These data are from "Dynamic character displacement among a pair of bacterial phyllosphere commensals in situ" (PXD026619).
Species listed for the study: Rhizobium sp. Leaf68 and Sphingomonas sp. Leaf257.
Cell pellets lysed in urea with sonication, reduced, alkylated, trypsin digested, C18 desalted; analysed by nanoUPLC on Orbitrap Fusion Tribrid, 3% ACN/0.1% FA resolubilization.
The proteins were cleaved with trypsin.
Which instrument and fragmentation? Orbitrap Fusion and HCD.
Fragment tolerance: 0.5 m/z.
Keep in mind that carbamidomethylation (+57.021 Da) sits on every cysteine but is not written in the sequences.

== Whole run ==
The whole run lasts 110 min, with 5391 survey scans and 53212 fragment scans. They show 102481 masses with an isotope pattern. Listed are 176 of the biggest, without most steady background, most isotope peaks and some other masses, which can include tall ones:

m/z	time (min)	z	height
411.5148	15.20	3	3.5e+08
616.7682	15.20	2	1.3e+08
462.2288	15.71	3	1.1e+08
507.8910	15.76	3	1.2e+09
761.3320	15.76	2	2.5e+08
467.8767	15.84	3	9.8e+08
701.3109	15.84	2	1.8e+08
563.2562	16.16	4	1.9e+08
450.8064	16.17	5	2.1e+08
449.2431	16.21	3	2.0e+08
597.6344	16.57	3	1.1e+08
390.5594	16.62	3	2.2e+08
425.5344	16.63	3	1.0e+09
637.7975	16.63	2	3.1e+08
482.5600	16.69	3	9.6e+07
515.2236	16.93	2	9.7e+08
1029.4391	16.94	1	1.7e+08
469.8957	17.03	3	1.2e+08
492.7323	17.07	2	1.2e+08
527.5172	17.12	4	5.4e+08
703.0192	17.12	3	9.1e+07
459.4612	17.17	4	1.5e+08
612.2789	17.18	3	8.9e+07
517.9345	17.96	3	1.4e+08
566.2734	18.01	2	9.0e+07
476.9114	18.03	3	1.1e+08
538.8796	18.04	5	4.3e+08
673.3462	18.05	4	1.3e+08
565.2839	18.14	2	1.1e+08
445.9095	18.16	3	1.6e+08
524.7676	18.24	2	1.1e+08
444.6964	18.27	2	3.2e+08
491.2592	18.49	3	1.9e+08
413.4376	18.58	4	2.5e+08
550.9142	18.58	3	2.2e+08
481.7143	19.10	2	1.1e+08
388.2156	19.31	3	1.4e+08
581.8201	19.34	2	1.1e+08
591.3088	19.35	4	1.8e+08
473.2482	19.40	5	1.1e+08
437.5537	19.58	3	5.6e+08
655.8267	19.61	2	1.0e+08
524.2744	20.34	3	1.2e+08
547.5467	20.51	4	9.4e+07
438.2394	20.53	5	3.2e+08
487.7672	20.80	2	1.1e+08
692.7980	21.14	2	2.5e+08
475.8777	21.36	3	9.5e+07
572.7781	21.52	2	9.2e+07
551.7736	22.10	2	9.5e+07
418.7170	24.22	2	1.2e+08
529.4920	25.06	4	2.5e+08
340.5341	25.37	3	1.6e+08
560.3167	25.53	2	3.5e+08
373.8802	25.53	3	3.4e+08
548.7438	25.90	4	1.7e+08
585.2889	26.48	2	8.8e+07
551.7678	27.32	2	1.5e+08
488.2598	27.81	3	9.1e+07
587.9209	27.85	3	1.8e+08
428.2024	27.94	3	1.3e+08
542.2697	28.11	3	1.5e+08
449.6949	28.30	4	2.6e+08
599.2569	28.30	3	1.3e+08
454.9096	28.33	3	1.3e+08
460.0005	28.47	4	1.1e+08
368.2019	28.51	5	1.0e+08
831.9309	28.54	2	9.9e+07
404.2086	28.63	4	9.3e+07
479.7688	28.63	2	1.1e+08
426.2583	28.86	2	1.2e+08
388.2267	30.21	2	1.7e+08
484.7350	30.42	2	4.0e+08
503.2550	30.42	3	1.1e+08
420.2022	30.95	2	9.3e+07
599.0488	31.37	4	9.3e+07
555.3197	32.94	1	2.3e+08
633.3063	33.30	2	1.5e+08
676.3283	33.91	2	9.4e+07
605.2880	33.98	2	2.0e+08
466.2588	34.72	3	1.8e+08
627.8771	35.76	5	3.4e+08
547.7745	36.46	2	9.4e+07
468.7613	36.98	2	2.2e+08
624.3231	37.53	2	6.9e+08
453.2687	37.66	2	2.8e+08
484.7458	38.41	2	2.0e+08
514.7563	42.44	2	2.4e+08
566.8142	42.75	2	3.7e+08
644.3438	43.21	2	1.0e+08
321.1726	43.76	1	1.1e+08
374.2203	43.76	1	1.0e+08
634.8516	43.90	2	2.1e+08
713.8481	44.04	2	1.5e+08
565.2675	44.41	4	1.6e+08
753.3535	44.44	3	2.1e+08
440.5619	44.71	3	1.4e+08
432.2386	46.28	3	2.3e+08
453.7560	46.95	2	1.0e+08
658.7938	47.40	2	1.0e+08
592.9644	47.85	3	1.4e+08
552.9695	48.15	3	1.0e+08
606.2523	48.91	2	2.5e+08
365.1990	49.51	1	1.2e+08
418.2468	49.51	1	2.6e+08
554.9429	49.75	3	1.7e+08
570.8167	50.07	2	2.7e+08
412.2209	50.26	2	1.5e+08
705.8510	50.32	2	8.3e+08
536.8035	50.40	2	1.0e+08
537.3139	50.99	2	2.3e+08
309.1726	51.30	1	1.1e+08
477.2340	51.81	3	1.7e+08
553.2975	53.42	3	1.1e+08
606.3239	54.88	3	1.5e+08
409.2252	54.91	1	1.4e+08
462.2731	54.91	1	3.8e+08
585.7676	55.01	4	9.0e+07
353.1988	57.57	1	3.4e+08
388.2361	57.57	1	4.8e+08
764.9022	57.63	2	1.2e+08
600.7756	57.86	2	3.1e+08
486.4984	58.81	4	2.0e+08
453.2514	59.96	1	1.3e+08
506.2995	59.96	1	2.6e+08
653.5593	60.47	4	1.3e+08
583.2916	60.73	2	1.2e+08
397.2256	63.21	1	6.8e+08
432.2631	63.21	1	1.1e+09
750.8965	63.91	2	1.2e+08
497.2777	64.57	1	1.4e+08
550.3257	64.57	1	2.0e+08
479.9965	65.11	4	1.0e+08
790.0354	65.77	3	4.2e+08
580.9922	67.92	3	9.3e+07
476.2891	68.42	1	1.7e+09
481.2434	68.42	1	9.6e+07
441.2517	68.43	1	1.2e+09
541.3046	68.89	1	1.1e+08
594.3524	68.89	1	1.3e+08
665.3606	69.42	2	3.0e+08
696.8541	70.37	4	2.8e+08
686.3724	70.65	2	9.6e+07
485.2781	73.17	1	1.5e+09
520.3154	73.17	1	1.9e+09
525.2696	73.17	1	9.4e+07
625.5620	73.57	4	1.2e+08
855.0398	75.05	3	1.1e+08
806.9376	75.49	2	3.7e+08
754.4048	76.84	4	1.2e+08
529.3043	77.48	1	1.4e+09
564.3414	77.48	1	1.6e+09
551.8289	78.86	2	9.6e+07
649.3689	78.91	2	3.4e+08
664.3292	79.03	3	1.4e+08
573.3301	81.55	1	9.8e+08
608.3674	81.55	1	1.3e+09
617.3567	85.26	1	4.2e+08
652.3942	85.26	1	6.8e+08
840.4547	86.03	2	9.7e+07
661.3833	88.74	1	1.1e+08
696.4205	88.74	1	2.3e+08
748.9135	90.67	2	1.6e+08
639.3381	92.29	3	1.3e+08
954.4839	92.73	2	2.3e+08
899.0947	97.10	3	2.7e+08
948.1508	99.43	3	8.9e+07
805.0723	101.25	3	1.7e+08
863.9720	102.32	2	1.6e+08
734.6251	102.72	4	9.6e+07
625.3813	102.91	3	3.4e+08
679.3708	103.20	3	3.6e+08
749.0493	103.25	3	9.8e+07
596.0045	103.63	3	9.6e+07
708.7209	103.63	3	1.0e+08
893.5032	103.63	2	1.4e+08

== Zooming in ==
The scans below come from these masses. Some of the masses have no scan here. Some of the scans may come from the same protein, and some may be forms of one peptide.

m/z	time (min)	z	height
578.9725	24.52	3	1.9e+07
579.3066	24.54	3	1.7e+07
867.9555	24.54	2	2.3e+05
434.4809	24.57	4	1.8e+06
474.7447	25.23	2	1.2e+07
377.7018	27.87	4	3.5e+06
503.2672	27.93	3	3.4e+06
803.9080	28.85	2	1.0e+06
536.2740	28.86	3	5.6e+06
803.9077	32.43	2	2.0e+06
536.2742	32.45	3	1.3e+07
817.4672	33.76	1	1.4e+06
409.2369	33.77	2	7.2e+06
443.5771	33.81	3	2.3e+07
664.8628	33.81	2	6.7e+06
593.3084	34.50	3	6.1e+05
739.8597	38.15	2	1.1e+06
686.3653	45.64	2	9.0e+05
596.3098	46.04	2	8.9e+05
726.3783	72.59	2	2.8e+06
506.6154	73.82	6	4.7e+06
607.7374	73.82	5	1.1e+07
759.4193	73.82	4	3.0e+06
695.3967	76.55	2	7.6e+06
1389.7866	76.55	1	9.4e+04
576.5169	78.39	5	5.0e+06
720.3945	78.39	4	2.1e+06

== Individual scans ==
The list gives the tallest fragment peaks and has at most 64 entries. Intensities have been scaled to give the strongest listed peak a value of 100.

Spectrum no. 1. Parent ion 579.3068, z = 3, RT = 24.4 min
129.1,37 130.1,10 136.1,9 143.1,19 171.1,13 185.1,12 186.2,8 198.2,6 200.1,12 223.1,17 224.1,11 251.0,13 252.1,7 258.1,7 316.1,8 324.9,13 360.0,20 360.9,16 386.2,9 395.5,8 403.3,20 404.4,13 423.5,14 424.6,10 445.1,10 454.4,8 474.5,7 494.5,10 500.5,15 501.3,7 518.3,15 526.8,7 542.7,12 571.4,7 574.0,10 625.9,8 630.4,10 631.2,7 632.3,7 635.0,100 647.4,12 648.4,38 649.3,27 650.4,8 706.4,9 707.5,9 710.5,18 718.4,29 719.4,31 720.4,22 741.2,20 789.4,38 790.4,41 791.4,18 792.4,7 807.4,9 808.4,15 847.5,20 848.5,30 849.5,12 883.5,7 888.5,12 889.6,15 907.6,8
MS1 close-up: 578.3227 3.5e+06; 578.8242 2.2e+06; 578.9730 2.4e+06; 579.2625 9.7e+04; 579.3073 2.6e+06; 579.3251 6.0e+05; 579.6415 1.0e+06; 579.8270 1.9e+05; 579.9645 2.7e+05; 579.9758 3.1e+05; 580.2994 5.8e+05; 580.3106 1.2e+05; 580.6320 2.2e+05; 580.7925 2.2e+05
Matched peaks:
* 129.1 = y1-H2O
* 136.1 = imm Y
* 198.2 = b2-H2O
* 324.9 = b6++
* 395.5 = y8++
* 403.3 = y4
* 445.1 = y9++
* 518.3 = y5
* 630.4 = b6-H2O or y6-NH3
* 647.4 = y6
* 648.4 = b6
* 718.4 = y7
* 719.4 = b7
* 789.4 = y8
* 847.5 = b8
* 888.5 = y9
Candidates:
1. KSTPYAAQVAAEDAGKK with an M+1 precursor (almost certain, 99%)

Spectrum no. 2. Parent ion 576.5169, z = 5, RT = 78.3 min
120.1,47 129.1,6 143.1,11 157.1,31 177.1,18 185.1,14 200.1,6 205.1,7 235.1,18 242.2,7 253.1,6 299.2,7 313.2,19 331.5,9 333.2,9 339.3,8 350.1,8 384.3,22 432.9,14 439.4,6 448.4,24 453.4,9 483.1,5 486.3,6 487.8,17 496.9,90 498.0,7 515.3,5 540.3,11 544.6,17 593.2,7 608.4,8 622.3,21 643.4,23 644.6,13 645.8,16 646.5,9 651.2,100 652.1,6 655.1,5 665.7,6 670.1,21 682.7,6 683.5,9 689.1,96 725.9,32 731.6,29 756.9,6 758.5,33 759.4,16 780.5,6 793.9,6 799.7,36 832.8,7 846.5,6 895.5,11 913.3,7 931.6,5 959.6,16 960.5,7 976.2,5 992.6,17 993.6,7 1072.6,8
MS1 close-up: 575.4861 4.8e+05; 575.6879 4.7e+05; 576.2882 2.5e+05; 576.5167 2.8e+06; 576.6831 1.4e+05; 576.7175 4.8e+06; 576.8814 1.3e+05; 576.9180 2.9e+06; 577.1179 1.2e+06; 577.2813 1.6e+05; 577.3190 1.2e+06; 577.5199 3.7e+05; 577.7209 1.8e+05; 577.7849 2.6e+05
Matched peaks:
* 120.1 = imm F
* 129.1 = y1-H2O
* 157.1 = a2
* 185.1 = b2
* 313.2 = b3
* 384.3 = b4
* 448.4 = y8++
* 496.9 = y9++
* 540.3 = b6
* 608.4 = b12++
* 622.3 = y17+++
* 643.4 = y6
* 651.2 = y18+++
* 689.1 = y19+++
* 731.6 = y20+++
* 758.5 = y7
* 759.4 = y7 13C
* 799.7 = y22+++
* 895.5 = y8
* 976.2 = y18++
* 992.6 = y9
* 993.6 = y9 13C
Candidates:
1. ALQAVGFQISSIRDVTSIPHN(+0.98)GVRPSK (highly likely, 85%)
2. none of these (less likely, 15%)

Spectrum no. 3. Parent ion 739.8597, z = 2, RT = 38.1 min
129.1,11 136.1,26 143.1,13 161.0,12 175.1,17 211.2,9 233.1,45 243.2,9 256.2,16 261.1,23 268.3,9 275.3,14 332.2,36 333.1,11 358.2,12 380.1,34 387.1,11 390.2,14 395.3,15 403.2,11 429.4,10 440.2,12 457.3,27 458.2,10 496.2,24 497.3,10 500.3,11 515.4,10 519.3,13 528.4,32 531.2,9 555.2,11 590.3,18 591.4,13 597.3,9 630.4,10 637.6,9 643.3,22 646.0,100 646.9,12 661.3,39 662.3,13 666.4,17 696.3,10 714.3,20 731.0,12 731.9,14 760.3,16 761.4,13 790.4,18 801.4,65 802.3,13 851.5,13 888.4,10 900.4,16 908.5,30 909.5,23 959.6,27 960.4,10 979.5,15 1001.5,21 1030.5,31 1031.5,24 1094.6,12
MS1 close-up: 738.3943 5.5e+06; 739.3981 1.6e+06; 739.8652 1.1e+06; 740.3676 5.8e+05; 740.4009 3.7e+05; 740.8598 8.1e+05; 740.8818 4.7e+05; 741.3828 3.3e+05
Matched peaks:
* 129.1 = y1-H2O
* 136.1 = imm Y
* 161.0 = a2
* 275.3 = y3
* 390.2 = y4
* 519.3 = y5
* 590.3 = y6
* 597.3 = y12++
* 643.3 = y7-H2O
* 646.0 = y13++
* 661.3 = y7
* 662.3 = y7 13C
* 696.3 = y14++
* 731.0 = p-H2O++
* 760.3 = y8
* 801.4 = b8-NH3
* 802.3 = b8-NH3 13C
* 888.4 = y9
* 959.6 = y10
* 960.4 = y10 13C
* 1030.5 = y11
* 1031.5 = y11 13C
Candidates:
1. STPYAAQVAAEDAGK (almost certain, 99%)

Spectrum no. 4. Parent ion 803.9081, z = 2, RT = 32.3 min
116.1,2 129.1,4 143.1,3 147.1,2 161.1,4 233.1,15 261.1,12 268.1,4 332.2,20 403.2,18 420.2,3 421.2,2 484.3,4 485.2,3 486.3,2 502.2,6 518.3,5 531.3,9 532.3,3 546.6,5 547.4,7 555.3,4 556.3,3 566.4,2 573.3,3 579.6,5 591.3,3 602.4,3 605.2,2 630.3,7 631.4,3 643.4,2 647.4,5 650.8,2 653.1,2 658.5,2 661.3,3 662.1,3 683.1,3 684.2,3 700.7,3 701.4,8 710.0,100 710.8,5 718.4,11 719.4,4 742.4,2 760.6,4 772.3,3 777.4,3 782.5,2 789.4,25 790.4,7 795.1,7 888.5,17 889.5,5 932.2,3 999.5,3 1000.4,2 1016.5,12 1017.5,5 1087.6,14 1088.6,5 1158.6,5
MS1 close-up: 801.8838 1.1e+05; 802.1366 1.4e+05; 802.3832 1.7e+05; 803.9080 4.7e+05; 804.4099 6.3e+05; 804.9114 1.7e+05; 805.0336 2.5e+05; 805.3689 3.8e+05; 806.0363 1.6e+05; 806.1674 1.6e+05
Compared with scan 3, the neutral mass is about 128.10 Da heavier. Moved by the same mass: scan 3's y3 to 403.2 (y4 here), y4 to 518.3 (y5 here), y5 to 647.4 (y6 here), y6 to 718.4 (y7 here), y7 to 789.4 (y8 here).
Matched peaks:
* 129.1 = y1-H2O
* 147.1 = y1
* 161.1 = a2
* 268.1 = b3-H2O
* 332.2 = y3
* 403.2 = y4
* 502.2 = b5-H2O
* 518.3 = y5
* 573.3 = b6-H2O
* 591.3 = b6
* 630.3 = y6-NH3
* 631.4 = y6-NH3 13C
* 647.4 = y6
* 701.4 = b7-H2O or y7-NH3
* 710.0 = y14++
* 718.4 = y7
* 719.4 = b7
* 772.3 = y8-NH3
* 789.4 = y8
* 888.5 = y9
* 999.5 = y10-NH3
* 1000.4 = y10-NH3 13C
* 1016.5 = y10
* 1017.5 = y10 13C
* 1087.6 = y11
* 1088.6 = y11 13C
* 1158.6 = y12
Candidates:
1. STPYAAQVAAEDAGKK (almost certain, 99%)

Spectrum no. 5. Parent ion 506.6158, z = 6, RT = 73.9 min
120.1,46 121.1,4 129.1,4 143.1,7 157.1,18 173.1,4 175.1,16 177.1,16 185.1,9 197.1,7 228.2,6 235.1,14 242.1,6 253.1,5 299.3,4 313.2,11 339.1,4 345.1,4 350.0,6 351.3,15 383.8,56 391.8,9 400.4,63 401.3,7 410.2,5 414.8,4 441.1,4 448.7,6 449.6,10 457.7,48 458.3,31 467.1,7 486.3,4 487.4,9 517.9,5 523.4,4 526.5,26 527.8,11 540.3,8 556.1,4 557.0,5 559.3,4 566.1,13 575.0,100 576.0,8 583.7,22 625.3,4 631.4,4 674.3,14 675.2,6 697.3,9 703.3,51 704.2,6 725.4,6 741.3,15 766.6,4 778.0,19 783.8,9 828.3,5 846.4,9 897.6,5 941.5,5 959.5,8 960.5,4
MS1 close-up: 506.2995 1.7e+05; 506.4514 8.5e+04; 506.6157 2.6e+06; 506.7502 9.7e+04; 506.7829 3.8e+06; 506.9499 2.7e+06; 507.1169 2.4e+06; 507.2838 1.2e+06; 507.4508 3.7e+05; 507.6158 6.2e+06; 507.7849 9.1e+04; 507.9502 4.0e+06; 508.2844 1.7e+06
Against scan 2, the neutral mass is about 156.10 Da heavier. The peaks in common include that scan's b2, b3 and b6. Shifted by that mass, divided by the ion's charge: scan 2's y8++ to 526.5 (y9++ here), y9++ to 575.0 (y10++ here), y17+++ to 674.3 (y18+++ here), y18+++ to 703.3 (y19+++ here), y20+++ to 783.8 (y21+++ here).
Matched peaks:
* 120.1 = imm F
* 157.1 = a2 or y1-H2O
* 175.1 = y1
* 185.1 = b2
* 313.2 = b3
* 400.4 = y7++
* 457.7 = y8++
* 487.4 = y4
* 523.4 = b6-NH3
* 526.5 = y9++
* 540.3 = b6
* 575.0 = y10++
* 625.3 = y5-H2O
* 631.4 = y11++
* 674.3 = y18+++
* 703.3 = y19+++
* 783.8 = y21+++
Candidates:
1. ALQAVGFQISSIRDVTSIPHN(+0.98)GVRPSKR (highly likely, 95%)

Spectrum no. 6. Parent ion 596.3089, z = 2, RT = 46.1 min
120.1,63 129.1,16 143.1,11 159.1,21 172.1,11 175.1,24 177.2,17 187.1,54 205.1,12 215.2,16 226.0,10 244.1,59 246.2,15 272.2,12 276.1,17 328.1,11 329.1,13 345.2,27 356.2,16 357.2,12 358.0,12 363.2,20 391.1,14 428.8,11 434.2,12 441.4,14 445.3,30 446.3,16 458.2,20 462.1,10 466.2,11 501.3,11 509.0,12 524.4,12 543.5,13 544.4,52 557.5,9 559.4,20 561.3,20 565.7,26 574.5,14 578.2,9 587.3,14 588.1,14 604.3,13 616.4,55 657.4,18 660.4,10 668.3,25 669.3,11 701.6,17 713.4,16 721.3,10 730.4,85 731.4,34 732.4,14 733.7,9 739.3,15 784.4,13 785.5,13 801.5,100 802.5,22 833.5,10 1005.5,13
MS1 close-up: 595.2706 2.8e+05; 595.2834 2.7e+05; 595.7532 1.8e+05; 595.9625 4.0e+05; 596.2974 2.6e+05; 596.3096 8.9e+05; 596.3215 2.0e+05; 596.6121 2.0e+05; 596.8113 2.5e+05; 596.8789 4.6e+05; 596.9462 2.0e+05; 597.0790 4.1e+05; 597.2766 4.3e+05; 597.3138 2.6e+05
Matched peaks:
* 120.1 = imm F
* 159.1 = a2
* 175.1 = y1
* 187.1 = b2
* 226.0 = b3-H2O
* 244.1 = b3
* 246.2 = y2
* 345.2 = y3
* 363.2 = a4
* 391.1 = b4
* 434.2 = a5
* 458.2 = y4
* 462.1 = b5
* 559.4 = y5
* 587.3 = p-H2O++
* 616.4 = y6
* 713.4 = y7-NH3
* 730.4 = y7
* 731.4 = y7 13C
* 801.5 = y8
* 802.5 = y8 13C
* 1005.5 = y10
Candidates:
1. DAGFANGTIVAR (almost certain, 99%)

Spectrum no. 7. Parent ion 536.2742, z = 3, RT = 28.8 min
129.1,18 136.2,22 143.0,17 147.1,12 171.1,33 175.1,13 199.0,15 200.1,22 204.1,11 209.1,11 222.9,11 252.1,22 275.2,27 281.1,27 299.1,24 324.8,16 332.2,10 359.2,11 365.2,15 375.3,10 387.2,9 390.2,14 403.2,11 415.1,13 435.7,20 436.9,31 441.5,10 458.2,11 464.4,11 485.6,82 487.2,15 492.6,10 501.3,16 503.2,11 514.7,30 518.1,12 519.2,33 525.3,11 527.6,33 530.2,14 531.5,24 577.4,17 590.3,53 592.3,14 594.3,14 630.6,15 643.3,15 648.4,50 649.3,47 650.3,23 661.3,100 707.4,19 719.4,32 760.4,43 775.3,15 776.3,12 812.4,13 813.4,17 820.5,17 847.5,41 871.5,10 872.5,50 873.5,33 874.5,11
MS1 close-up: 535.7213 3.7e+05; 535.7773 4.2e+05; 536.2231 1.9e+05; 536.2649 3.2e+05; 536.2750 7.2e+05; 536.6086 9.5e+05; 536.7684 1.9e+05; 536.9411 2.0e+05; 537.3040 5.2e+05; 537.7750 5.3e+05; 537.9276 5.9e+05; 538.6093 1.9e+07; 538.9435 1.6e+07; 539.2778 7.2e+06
Relative to scan 3, the neutral mass is about 128.10 Da heavier. The peaks in common include that scan's y3, y4, y5, y6, y7 and y8.
Matched peaks:
* 129.1 = y1-H2O
* 136.2 = imm Y
* 147.1 = y1
* 204.1 = y2
* 275.2 = y3
* 324.8 = b6++
* 390.2 = y4
* 501.3 = y5-H2O
* 519.2 = y5
* 590.3 = y6
* 643.3 = y7-H2O
* 648.4 = b6
* 661.3 = y7
* 719.4 = b7
* 760.4 = y8
* 847.5 = b8
Candidates:
1. KSTPYAAQVAAEDAGK (almost certain, 99%)

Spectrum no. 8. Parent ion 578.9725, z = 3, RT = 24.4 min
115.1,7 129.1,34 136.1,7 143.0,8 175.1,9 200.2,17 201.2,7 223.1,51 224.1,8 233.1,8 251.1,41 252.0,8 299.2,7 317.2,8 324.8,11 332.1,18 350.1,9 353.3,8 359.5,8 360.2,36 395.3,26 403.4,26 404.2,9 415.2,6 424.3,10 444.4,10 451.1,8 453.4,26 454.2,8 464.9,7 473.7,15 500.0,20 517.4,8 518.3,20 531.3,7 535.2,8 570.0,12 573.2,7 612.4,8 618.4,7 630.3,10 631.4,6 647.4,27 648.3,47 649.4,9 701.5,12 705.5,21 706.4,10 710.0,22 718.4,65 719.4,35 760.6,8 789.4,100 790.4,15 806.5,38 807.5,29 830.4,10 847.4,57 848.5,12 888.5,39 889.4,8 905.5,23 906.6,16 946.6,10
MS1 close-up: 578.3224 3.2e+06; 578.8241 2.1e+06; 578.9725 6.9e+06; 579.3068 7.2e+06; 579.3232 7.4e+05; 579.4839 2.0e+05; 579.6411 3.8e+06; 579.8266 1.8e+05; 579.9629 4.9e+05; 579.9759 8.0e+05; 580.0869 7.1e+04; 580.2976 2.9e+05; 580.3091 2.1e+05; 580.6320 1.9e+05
Against scan 4, this peptide measures about 128.09 Da heavier. The peaks in common include that scan's y3, y4, y5, y6, y7, y8, y9 and y14++. Moved by the same mass: scan 4's b7 to 847.4 (b8 here).
Matched peaks:
* 129.1 = y1-H2O
* 136.1 = imm Y
* 299.2 = b3-H2O
* 317.2 = b3
* 332.1 = y3
* 360.2 = b7++
* 395.3 = y8++
* 403.4 = y4
* 404.2 = y4 13C
* 424.3 = b8++
* 464.9 = b9-H2O++
* 473.7 = b9++ or y14+++
* 518.3 = y5
* 573.2 = p-H2O+++
* 630.3 = b6-H2O or y6-NH3
* 647.4 = y6
* 648.3 = b6
* 649.4 = b6 13C
* 710.0 = y14++
* 718.4 = y7
* 760.6 = y15++
* 789.4 = y8
* 790.4 = y8 13C
* 830.4 = b8-NH3
* 847.4 = b8
* 848.5 = b8 13C
* 888.5 = y9
* 889.4 = y9 13C
* 946.6 = b9
Candidates:
1. KSTPYAAQVAAEDAGKK (almost certain, 99%)

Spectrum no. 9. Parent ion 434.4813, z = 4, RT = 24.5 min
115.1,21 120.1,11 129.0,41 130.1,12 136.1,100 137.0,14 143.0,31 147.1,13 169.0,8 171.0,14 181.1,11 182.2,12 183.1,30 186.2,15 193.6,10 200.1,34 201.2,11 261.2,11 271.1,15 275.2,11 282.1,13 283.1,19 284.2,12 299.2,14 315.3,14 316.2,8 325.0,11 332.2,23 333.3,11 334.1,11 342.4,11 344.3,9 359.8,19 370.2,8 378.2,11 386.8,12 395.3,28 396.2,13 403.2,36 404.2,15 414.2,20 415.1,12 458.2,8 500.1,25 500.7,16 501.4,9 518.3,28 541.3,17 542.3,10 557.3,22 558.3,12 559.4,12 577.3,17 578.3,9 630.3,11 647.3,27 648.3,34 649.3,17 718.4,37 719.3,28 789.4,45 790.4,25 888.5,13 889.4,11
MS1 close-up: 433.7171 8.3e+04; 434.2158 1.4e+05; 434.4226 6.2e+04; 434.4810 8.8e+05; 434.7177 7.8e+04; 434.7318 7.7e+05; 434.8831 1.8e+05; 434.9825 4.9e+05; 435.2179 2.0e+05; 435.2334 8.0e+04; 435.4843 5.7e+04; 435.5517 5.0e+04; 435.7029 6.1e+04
The same neutral mass as scan 8, at another charge and at about the same time. The peaks in common include that scan's y3, y4, y5, y6, y7, y8, y8++ and y9.
Matched peaks:
* 129.0 = y1-H2O
* 136.1 = imm Y
* 147.1 = y1
* 275.2 = y2
* 299.2 = b3-H2O
* 332.2 = y3
* 395.3 = y8++
* 403.2 = y4
* 414.2 = b4
* 518.3 = y5
* 577.3 = b5
* 630.3 = b6-H2O or y6-NH3
* 647.3 = y6
* 648.3 = b6
* 649.3 = b6 13C
* 718.4 = y7
* 789.4 = y8
* 790.4 = y8 13C
* 888.5 = y9
Candidates:
1. KSTPYAAQVAAEDAGKK (almost certain, 99%)

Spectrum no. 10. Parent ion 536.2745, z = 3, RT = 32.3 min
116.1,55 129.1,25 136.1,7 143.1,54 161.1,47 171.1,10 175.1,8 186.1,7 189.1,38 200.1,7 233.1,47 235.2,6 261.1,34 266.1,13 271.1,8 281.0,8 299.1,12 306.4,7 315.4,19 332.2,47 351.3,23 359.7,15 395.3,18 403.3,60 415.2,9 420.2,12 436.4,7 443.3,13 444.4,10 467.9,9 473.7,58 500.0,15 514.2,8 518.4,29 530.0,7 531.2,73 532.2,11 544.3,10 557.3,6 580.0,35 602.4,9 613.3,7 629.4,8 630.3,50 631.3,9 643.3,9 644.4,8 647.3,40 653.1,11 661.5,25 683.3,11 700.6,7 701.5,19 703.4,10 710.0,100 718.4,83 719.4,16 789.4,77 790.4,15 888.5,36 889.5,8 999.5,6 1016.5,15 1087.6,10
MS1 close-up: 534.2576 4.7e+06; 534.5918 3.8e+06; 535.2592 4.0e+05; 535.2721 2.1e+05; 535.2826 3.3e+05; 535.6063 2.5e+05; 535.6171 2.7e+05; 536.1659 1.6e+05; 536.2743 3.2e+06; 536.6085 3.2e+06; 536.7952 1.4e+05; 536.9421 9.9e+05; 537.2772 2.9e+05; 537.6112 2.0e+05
Same neutral mass as scan 4, in a different charge state and at about the same time. Recurring here: scan 4's y5, y6, y7, y8, y9, y10, y11 and y14++.
Matched peaks:
* 129.1 = y1-H2O
* 136.1 = imm Y
* 161.1 = a2
* 171.1 = b2-H2O
* 189.1 = b2
* 332.2 = y3
* 359.7 = y7++
* 395.3 = y8++
* 403.3 = y4
* 473.7 = y14+++
* 518.4 = y5
* 544.3 = y11++
* 580.0 = y12++
* 629.4 = b13-H2O++ or y6-H2O
* 630.3 = y6-NH3
* 631.3 = y6-NH3 13C
* 647.3 = y6
* 661.5 = y13++
* 710.0 = y14++
* 718.4 = y7
* 789.4 = y8
* 790.4 = y8 13C
* 888.5 = y9
* 889.5 = b9
* 999.5 = y10-NH3
* 1016.5 = y10
* 1087.6 = y11
Candidates:
1. STPYAAQVAAEDAGKK (almost certain, 99%)

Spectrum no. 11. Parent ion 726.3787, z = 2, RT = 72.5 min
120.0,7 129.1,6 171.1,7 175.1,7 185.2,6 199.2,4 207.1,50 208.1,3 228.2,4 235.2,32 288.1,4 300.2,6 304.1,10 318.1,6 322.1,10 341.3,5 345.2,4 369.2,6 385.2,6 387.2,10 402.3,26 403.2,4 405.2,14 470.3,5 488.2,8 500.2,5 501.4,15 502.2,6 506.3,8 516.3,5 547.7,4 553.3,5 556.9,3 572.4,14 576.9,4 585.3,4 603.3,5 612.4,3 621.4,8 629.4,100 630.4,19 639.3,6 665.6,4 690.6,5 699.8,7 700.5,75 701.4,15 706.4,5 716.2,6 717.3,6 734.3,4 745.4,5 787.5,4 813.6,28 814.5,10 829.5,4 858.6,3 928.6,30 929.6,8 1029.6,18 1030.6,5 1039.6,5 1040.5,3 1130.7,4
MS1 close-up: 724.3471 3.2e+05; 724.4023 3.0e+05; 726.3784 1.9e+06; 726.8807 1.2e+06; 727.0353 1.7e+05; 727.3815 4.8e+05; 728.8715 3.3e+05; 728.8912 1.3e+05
Matched peaks:
* 120.0 = imm F
* 175.1 = y1
* 207.1 = a2
* 235.2 = b2
* 288.1 = y2
* 304.1 = b3-H2O
* 322.1 = b3
* 345.2 = y3
* 385.2 = y4-NH3
* 402.3 = y4
* 403.2 = y4 13C
* 405.2 = b4-H2O
* 501.4 = y5
* 572.4 = y6
* 612.4 = y7-NH3
* 621.4 = b6-H2O
* 629.4 = y7
* 630.4 = y7 13C
* 639.3 = b6
* 700.5 = y8
* 701.4 = y8 13C
* 734.3 = b7-H2O
* 813.6 = y9
* 814.5 = y9 13C
* 928.6 = y10
* 929.6 = y10 13C
* 1029.6 = y11
* 1030.6 = y11 13C
* 1130.7 = y12
Candidates:
1. SFSTTDLAGAVGGIR (almost certain, 99%)

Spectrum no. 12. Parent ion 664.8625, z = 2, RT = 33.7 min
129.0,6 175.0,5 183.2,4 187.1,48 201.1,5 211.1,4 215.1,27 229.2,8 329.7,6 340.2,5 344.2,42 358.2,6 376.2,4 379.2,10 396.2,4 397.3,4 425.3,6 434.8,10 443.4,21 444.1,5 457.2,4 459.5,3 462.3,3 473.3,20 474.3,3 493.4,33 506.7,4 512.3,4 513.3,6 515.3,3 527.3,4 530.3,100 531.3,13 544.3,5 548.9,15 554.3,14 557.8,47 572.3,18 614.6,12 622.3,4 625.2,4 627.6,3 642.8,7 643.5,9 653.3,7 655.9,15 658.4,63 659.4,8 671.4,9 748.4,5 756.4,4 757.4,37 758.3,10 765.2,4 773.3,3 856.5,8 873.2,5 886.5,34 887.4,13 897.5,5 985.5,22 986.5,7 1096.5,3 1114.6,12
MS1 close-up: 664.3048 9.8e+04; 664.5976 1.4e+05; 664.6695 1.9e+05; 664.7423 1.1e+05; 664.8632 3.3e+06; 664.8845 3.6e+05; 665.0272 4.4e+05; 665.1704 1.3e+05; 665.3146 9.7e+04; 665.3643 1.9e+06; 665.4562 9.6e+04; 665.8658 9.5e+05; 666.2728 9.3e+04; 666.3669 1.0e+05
Matched peaks:
* 175.0 = y1
* 187.1 = a2
* 215.1 = b2
* 329.7 = y7++
* 344.2 = b3
* 358.2 = y4-H2O
* 376.2 = y4
* 379.2 = y8++
* 425.3 = b4-H2O
* 434.8 = y9-H2O++
* 473.3 = y5
* 474.3 = y5 13C
* 493.4 = y10++
* 512.3 = y6-H2O
* 513.3 = y6-NH3
* 530.3 = y6
* 531.3 = y6 13C
* 544.3 = a5
* 548.9 = y11-H2O++
* 554.3 = b5-H2O
* 557.8 = y11++
* 572.3 = b5
* 614.6 = y12++
* 653.3 = b6-H2O
* 655.9 = p-H2O++
* 658.4 = y7
* 659.4 = y7 13C
* 671.4 = b6
* 757.4 = y8
* 758.3 = y8 13C
* 856.5 = b8
* 886.5 = y9
* 887.4 = y9 13C
* 985.5 = y10
* 986.5 = y10 13C
* 1096.5 = y11-H2O
* 1114.6 = y11
Candidates:
1. TLEVEVKGPGSGR (almost certain, 99%)

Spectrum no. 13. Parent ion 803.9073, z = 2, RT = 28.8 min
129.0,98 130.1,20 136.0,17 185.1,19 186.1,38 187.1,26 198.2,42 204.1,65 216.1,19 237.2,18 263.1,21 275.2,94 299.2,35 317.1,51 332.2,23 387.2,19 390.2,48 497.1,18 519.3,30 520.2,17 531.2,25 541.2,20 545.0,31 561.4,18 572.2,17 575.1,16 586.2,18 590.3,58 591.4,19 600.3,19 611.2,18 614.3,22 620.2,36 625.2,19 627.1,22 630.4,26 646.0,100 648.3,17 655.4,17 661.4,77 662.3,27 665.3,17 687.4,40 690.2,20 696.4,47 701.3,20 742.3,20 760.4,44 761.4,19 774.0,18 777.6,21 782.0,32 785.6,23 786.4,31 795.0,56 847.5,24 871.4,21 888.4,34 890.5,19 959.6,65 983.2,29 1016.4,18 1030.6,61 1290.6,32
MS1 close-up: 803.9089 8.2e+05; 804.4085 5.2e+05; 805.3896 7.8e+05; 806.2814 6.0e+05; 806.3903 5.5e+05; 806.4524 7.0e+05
Same neutral mass as scan 7, at another charge and at about the same time. Recurring here: that scan's b8, y2, y3, y4, y5, y6, y7 and y8.
Matched peaks:
* 129.0 = y1-H2O
* 136.0 = imm Y
* 186.1 = y2-H2O
* 198.2 = b2-H2O
* 204.1 = y2
* 216.1 = b2
* 275.2 = y3
* 299.2 = b3-H2O
* 317.1 = b3
* 390.2 = y4
* 519.3 = y5
* 545.0 = b11++
* 572.2 = y6-H2O
* 590.3 = y6
* 591.4 = y6 13C
* 630.4 = b6-H2O
* 646.0 = y13++
* 648.3 = b6
* 661.4 = y7
* 662.3 = y7 13C
* 696.4 = y14++
* 701.3 = b7-H2O
* 760.4 = y8
* 761.4 = y8 13C
* 795.0 = p-H2O++
* 847.5 = b8
* 871.4 = y9-NH3
* 888.4 = y9
* 959.6 = y10
* 1030.6 = y11
* 1290.6 = y13
Candidates:
1. KSTPYAAQVAAEDAGK (almost certain, 99%)

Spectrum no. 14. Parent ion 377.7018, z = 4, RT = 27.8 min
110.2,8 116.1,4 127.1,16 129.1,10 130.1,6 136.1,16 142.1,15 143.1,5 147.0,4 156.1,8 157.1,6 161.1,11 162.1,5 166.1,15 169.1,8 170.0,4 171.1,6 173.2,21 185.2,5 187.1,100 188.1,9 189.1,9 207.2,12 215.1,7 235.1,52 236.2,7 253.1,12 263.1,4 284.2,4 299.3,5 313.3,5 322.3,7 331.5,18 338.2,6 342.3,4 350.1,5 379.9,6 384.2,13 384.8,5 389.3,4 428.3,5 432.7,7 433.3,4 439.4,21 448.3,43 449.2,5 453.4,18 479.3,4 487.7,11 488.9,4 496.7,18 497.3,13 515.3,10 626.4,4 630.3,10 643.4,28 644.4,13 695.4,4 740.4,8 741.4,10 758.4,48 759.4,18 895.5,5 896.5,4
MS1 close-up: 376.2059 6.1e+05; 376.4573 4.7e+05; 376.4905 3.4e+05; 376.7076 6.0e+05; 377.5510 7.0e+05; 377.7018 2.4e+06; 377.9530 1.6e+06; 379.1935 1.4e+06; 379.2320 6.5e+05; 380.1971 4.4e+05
Relative to scan 2, the neutral mass is about 1370.77 Da lighter. The peaks in common include scan 2's y6, y7, y8 and y8++.
Matched peaks:
* 110.2 = imm H
* 187.1 = a2
* 331.5 = y3
* 379.9 = y7++
* 439.4 = y8-H2O++
* 448.3 = y8++
* 643.4 = y6
* 644.4 = y6 13C
* 758.4 = y7
* 759.4 = y7 13C
* 895.5 = y8
Candidates:
1. DVTSIPHN(+0.98)GVRPSK (almost certain, 98%)

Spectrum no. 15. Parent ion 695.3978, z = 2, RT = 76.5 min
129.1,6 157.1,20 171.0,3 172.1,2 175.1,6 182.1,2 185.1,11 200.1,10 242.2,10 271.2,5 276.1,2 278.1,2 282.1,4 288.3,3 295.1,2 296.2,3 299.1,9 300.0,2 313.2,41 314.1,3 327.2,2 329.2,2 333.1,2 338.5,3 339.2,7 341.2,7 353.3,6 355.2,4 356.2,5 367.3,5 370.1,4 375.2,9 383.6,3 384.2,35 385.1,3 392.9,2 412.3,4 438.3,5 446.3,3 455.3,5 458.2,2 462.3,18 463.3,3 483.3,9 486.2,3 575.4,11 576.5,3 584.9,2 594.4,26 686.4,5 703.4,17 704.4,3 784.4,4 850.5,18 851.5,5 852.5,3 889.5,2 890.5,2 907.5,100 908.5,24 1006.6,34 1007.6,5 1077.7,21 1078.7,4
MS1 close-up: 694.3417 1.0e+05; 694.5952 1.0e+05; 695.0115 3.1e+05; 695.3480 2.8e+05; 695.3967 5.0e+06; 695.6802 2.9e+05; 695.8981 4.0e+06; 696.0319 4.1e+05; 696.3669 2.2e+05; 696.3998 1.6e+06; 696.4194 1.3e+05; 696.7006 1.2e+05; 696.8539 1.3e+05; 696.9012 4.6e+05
Against scan 2, this peptide measures about 1488.77 Da lighter. The peaks in common include scan 2's b2, b3 and b4.
Matched peaks:
* 157.1 = a2 or y1-H2O
* 175.1 = y1
* 185.1 = b2
* 271.2 = y2-NH3
* 288.3 = y2
* 295.1 = b3-H2O
* 296.2 = b3-NH3
* 313.2 = b3
* 356.2 = a4
* 367.3 = b4-NH3
* 375.2 = y3
* 384.2 = b4
* 385.1 = b4 13C
* 455.3 = a5
* 462.3 = y4
* 463.3 = y4 13C
* 483.3 = b5
* 575.4 = y5
* 576.5 = y5 13C
* 594.4 = y11-H2O++
* 703.4 = y6
* 704.4 = y6 13C
* 850.5 = y7
* 851.5 = y7 13C
* 889.5 = y8-H2O
* 890.5 = y8-NH3
* 907.5 = y8
* 908.5 = y8 13C
* 1006.6 = y9
* 1007.6 = y9 13C
* 1077.7 = y10
* 1078.7 = y10 13C
Candidates:
1. ALQAVGFQISSIR (almost certain, 99%)

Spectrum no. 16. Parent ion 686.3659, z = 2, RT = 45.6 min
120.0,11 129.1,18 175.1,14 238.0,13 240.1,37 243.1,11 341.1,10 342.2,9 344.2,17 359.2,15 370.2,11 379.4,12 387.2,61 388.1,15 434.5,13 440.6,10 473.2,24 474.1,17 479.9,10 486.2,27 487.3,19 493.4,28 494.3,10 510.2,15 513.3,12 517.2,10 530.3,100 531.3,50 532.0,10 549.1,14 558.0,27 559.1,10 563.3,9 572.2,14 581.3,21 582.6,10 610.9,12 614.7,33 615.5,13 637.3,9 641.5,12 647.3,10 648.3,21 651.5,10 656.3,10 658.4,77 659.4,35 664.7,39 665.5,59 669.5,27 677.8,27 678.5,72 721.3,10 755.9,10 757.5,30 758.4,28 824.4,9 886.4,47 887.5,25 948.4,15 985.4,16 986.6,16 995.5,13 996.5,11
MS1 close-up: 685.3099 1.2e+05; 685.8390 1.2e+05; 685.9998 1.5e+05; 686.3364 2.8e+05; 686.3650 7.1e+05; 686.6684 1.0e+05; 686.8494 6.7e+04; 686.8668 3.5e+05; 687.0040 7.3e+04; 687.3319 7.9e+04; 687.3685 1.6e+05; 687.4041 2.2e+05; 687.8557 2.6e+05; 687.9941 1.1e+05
Compared with scan 12, this peptide measures about 43.01 Da heavier. Recurring here: scan 12's y7, y8, y8++, y9, y10, y10++, y11++ and y12++. Moved by the same mass: scan 12's b3 to 387.2.
Matched peaks:
* 175.1 = y1
* 240.1 = b2-H2O
* 359.2 = a3 or y4-NH3
* 379.4 = y8++
* 387.2 = b3
* 388.1 = b3 13C
* 473.2 = y5
* 486.2 = b4
* 493.4 = y10++
* 530.3 = y6
* 558.0 = y11++
* 614.7 = y12++
* 658.4 = y7
* 659.4 = y7 13C
* 757.5 = y8
* 824.4 = b7-H2O
* 886.4 = y9
* 887.5 = y9 13C
* 985.4 = y10
Candidates:
1. (+43.01)-TLEVEVKGPGSGR (highly likely, 90%)

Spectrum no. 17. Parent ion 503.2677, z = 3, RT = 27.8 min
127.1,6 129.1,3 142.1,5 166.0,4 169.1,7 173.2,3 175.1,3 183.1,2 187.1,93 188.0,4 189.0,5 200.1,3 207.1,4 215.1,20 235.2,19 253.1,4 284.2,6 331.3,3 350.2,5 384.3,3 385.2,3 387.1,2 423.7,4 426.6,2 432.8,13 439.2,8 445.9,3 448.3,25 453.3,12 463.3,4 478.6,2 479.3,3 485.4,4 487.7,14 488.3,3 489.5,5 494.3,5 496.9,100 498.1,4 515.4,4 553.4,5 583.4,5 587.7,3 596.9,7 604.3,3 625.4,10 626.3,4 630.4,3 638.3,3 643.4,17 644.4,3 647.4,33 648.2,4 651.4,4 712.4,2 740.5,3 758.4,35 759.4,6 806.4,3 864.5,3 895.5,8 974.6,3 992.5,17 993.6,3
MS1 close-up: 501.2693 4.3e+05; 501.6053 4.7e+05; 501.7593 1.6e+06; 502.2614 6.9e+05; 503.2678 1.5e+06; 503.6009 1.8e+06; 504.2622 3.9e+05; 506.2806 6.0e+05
The same neutral mass as scan 14, at another charge and at about the same time. Shared peaks include scan 14's y3, y6, y7, y8 and y8++.
Matched peaks:
* 129.1 = y1-H2O
* 187.1 = a2
* 215.1 = b2
* 331.3 = y3
* 439.2 = y8-H2O++
* 448.3 = y8++
* 487.7 = y9-H2O++
* 496.9 = y9++
* 553.4 = y10++
* 596.9 = y11++
* 625.4 = y6-H2O
* 626.3 = y6-H2O 13C
* 643.4 = y6
* 644.4 = y6 13C
* 647.4 = y12++
* 758.4 = y7
* 759.4 = y7 13C
* 895.5 = y8
* 974.6 = y9-H2O
* 992.5 = y9
* 993.6 = y9 13C
Candidates:
1. DVTSIPHN(+0.98)GVRPSK (highly likely, 95%)

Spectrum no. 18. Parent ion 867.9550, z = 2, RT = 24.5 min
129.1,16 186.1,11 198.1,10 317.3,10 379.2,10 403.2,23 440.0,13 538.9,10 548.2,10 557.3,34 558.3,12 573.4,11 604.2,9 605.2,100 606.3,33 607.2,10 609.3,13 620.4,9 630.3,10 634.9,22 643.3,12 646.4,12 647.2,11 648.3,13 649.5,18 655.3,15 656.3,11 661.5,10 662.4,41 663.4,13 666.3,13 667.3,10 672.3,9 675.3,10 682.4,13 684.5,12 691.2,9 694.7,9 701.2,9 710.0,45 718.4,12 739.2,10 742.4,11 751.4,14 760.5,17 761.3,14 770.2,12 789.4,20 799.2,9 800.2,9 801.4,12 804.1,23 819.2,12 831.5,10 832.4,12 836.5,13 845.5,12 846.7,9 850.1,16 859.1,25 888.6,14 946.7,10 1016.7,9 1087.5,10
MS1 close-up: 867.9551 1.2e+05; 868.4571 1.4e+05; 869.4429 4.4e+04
The same neutral mass as scan 8, in a different charge state and at about the same time. Recurring here: that scan's b6, b9, y4, y7, y8, y9, y14++ and y15++.
Matched peaks:
* 129.1 = y1-H2O
* 198.1 = b2-H2O
* 317.3 = b3
* 403.2 = y4
* 620.4 = a6
* 630.3 = b6-H2O or y6-NH3
* 648.3 = b6
* 661.5 = y13++
* 710.0 = y14++
* 718.4 = y7
* 760.5 = y15++
* 789.4 = y8
* 804.1 = y16++
* 859.1 = p-H2O++
* 888.6 = y9
* 946.7 = b9
* 1016.7 = y10
* 1087.5 = y11
Candidates:
1. KSTPYAAQVAAEDAGKK (almost certain, 99%)

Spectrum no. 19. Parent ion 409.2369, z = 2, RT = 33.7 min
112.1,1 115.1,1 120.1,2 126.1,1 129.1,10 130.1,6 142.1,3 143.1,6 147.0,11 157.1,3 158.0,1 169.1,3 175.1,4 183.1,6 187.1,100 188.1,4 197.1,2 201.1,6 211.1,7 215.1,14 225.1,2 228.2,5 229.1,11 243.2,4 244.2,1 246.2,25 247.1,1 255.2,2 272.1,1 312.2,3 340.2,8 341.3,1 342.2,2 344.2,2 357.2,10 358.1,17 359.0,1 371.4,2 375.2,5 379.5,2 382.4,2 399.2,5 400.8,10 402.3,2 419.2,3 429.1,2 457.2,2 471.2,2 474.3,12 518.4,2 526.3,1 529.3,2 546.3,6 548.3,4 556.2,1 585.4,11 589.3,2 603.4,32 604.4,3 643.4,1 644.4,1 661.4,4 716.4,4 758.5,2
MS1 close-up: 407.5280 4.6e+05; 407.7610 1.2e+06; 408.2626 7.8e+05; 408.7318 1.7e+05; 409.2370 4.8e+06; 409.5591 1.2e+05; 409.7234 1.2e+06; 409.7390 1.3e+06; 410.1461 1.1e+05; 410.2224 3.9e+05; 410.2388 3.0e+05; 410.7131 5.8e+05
Against scan 12, this peptide measures about 511.25 Da lighter. Shared peaks include that scan's b2 and b3. Shifted by that mass: scan 12's y7 to 147.0 (y1 here), y8 to 246.2 (y2 here), y9 to 375.2 (y3 here), y10 to 474.3 (y4 here), y11 to 603.4 (y5 here).
Matched peaks:
* 129.1 = y1-H2O
* 147.0 = y1
* 187.1 = a2
* 197.1 = b2-H2O
* 215.1 = b2
* 228.2 = y2-H2O
* 246.2 = y2
* 344.2 = b3
* 357.2 = y3-H2O
* 358.1 = y3-NH3
* 359.0 = y3-NH3 13C
* 375.2 = y3
* 474.3 = y4
* 585.4 = y5-H2O
* 603.4 = y5
* 604.4 = y5 13C
* 716.4 = y6
Candidates:
1. TLEVEVK (almost certain, 99%)

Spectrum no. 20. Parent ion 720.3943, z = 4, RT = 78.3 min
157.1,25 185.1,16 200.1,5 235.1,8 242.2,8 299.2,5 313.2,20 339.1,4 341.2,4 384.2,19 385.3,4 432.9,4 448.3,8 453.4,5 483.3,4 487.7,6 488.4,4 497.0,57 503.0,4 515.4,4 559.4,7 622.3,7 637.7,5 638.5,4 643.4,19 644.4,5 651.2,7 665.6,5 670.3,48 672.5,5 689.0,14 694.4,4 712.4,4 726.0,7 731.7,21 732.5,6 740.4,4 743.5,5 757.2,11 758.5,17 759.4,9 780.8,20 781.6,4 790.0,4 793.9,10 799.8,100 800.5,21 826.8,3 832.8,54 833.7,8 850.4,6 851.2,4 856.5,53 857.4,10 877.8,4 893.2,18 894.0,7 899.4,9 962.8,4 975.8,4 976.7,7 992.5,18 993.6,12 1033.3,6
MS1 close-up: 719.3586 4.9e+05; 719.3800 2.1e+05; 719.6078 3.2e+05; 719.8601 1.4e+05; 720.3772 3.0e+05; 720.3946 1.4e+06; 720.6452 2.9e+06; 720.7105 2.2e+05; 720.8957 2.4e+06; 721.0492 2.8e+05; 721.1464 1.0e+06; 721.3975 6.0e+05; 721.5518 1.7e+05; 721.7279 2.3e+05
Same neutral mass as scan 2, at another charge and at about the same time. Recurring here: that scan's y6, y7, y8++, y9, y9++, y19+++, y20+++ and y22+++.
Matched peaks:
* 157.1 = a2 or b3++
* 185.1 = b2
* 313.2 = b3
* 384.2 = b4
* 385.3 = b4 13C
* 448.3 = y8++
* 483.3 = b5
* 497.0 = y9++
* 643.4 = y6
* 644.4 = y6 13C
* 689.0 = y19+++
* 731.7 = y20+++
* 740.4 = y7-H2O
* 758.5 = y7
* 759.4 = y7 13C
* 780.8 = y21+++
* 793.9 = b15++
* 799.8 = y22+++
* 832.8 = y15++ or y23+++
* 856.5 = y24+++
* 992.5 = y9
* 993.6 = y9 13C
Candidates:
1. ALQAVGFQISSIRDVTSIPHN(+0.98)GVRPSK (more likely than not, 80%)
2. none of these (less likely, 20%)

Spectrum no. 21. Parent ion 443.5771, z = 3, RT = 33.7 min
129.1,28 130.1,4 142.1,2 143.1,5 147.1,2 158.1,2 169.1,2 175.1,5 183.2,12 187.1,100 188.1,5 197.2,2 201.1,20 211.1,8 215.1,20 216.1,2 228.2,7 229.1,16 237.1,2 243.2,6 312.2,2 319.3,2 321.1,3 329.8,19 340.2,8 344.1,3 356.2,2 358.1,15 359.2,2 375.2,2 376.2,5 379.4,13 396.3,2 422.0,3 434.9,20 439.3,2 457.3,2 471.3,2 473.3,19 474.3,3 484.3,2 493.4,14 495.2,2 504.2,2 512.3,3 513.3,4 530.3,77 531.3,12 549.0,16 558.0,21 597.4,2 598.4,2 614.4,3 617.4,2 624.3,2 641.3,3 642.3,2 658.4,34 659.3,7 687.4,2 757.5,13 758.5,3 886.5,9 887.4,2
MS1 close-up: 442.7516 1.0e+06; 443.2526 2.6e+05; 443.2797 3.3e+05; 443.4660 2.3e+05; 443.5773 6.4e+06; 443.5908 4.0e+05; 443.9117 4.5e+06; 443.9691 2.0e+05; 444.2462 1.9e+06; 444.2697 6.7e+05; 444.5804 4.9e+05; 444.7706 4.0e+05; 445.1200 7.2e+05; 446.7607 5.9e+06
Same neutral mass as scan 12, in a different charge state and at about the same time. The peaks in common include that scan's y7, y7++, y8, y8++, y9, y10++, y11++ and y12++.
Matched peaks:
* 158.1 = y1-NH3
* 175.1 = y1
* 187.1 = a2
* 215.1 = b2
* 329.8 = y7++
* 344.1 = b3
* 358.1 = y4-H2O
* 359.2 = y4-H2O 13C
* 376.2 = y4
* 379.4 = y8++
* 434.9 = y9-H2O++
* 473.3 = y5
* 474.3 = y5 13C
* 493.4 = y10++
* 512.3 = y6-H2O
* 513.3 = y6-NH3
* 530.3 = y6
* 531.3 = y6 13C
* 558.0 = y11++
* 614.4 = y12++
* 641.3 = y7-NH3
* 658.4 = y7
* 659.3 = y7 13C
* 757.5 = y8
* 758.5 = y8 13C
* 886.5 = y9
* 887.4 = y9 13C
Candidates:
1. TLEVEVKGPGSGR (almost certain, 99%)

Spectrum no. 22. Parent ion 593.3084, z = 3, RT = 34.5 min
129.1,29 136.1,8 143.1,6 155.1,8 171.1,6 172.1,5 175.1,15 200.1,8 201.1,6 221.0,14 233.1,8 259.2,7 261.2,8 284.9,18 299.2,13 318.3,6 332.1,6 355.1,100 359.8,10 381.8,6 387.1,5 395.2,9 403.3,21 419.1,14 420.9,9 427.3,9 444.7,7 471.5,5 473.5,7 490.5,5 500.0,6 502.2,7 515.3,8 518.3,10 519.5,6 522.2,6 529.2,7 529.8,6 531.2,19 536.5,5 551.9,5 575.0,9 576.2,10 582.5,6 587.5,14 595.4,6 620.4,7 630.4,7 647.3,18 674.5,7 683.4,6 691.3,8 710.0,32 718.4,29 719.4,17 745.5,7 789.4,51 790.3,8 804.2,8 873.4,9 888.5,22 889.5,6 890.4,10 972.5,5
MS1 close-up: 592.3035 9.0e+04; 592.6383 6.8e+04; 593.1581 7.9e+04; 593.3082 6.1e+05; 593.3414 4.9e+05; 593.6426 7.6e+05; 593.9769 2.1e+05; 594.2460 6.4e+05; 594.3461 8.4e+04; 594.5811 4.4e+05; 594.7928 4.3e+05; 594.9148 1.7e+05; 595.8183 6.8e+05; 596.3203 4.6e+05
Relative to scan 9, this peptide measures about 43.01 Da heavier. Recurring here: that scan's y4, y5, y6, y7, y8, y8++ and y9. Shifted by that mass: scan 9's b5 to 620.4, b6 to 691.3.
Matched peaks:
* 129.1 = y1-H2O
* 136.1 = imm Y
* 259.2 = b2
* 359.8 = y7++
* 395.2 = y8++
* 403.3 = y4
* 444.7 = y9++
* 518.3 = y5
* 531.2 = b10++
* 587.5 = p-H2O+++
* 620.4 = b5
* 647.3 = y6
* 691.3 = b6
* 710.0 = y14++
* 718.4 = y7
* 719.4 = y7 13C
* 789.4 = y8
* 790.3 = y8 13C
* 804.2 = y16++
* 873.4 = b8-NH3
* 888.5 = y9
* 889.5 = y9 13C
* 890.4 = b8
Candidates:
1. (+43.01)-KSTPYAAQVAAEDAGKK (highly likely, 90%)

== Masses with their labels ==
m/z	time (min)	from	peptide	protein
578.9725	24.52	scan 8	KSTPYAAQVAAEDAGKK	rpsK
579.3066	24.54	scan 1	KSTPYAAQVAAEDAGKK with an M+1 precursor	rpsK
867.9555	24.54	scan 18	KSTPYAAQVAAEDAGKK	rpsK
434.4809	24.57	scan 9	KSTPYAAQVAAEDAGKK	rpsK
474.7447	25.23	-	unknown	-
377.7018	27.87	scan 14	DVTSIPHN(+0.98)GVRPSK	rpsK
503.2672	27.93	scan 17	DVTSIPHN(+0.98)GVRPSK	rpsK
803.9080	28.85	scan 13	KSTPYAAQVAAEDAGK	rpsK
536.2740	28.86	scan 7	KSTPYAAQVAAEDAGK	rpsK
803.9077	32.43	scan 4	STPYAAQVAAEDAGKK	rpsK
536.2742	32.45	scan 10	STPYAAQVAAEDAGKK	rpsK
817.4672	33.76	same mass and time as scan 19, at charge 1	TLEVEVK	rpsK
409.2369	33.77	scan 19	TLEVEVK	rpsK
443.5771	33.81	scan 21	TLEVEVKGPGSGR	rpsK
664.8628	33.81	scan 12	TLEVEVKGPGSGR	rpsK
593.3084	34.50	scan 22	(+43.01)-KSTPYAAQVAAEDAGKK	rpsK
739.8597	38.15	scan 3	STPYAAQVAAEDAGK	rpsK
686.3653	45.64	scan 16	(+43.01)-TLEVEVKGPGSGR	rpsK
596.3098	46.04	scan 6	DAGFANGTIVAR	Shikimate 5-dehydrogenase (A0ABU5LUD4)
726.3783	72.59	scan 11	SFSTTDLAGAVGGIR	Shikimate 5-dehydrogenase (A0ABU5LUD4)
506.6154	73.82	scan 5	ALQAVGFQISSIRDVTSIPHN(+0.98)GVRPSKR	rpsK
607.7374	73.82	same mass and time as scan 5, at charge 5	ALQAVGFQISSIRDVTSIPHN(+0.98)GVRPSKR	rpsK
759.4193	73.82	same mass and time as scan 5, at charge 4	ALQAVGFQISSIRDVTSIPHN(+0.98)GVRPSKR	rpsK
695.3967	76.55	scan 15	ALQAVGFQISSIR	rpsK
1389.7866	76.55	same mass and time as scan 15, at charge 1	ALQAVGFQISSIR	rpsK
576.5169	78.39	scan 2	ALQAVGFQISSIRDVTSIPHN(+0.98)GVRPSK	rpsK
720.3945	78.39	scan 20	ALQAVGFQISSIRDVTSIPHN(+0.98)GVRPSK (uncertain)	rpsK, if the peptide is right

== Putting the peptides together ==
- Scans 1, 2, 3, 4, 5, 7, 8, 9, 10, 12, 13, 14, 15, 16, 17, 18, 19, 21 and 22: 10 peptides of Small ribosomal subunit protein uS11 (rpsK, A0A147J4T1, Sphingomonas sanguinis). These scans cover residues 57-73, 81-93 and 99-126 of its 129 residues. Scan 20 may belong here too.
- Scans 6 and 11: 2 peptides of Shikimate 5-dehydrogenase (N4G62_16025, A0ABU5LUD4, Sphingomonas sanguinis). These scans cover residues 44-58 and 143-154 of its 272 residues.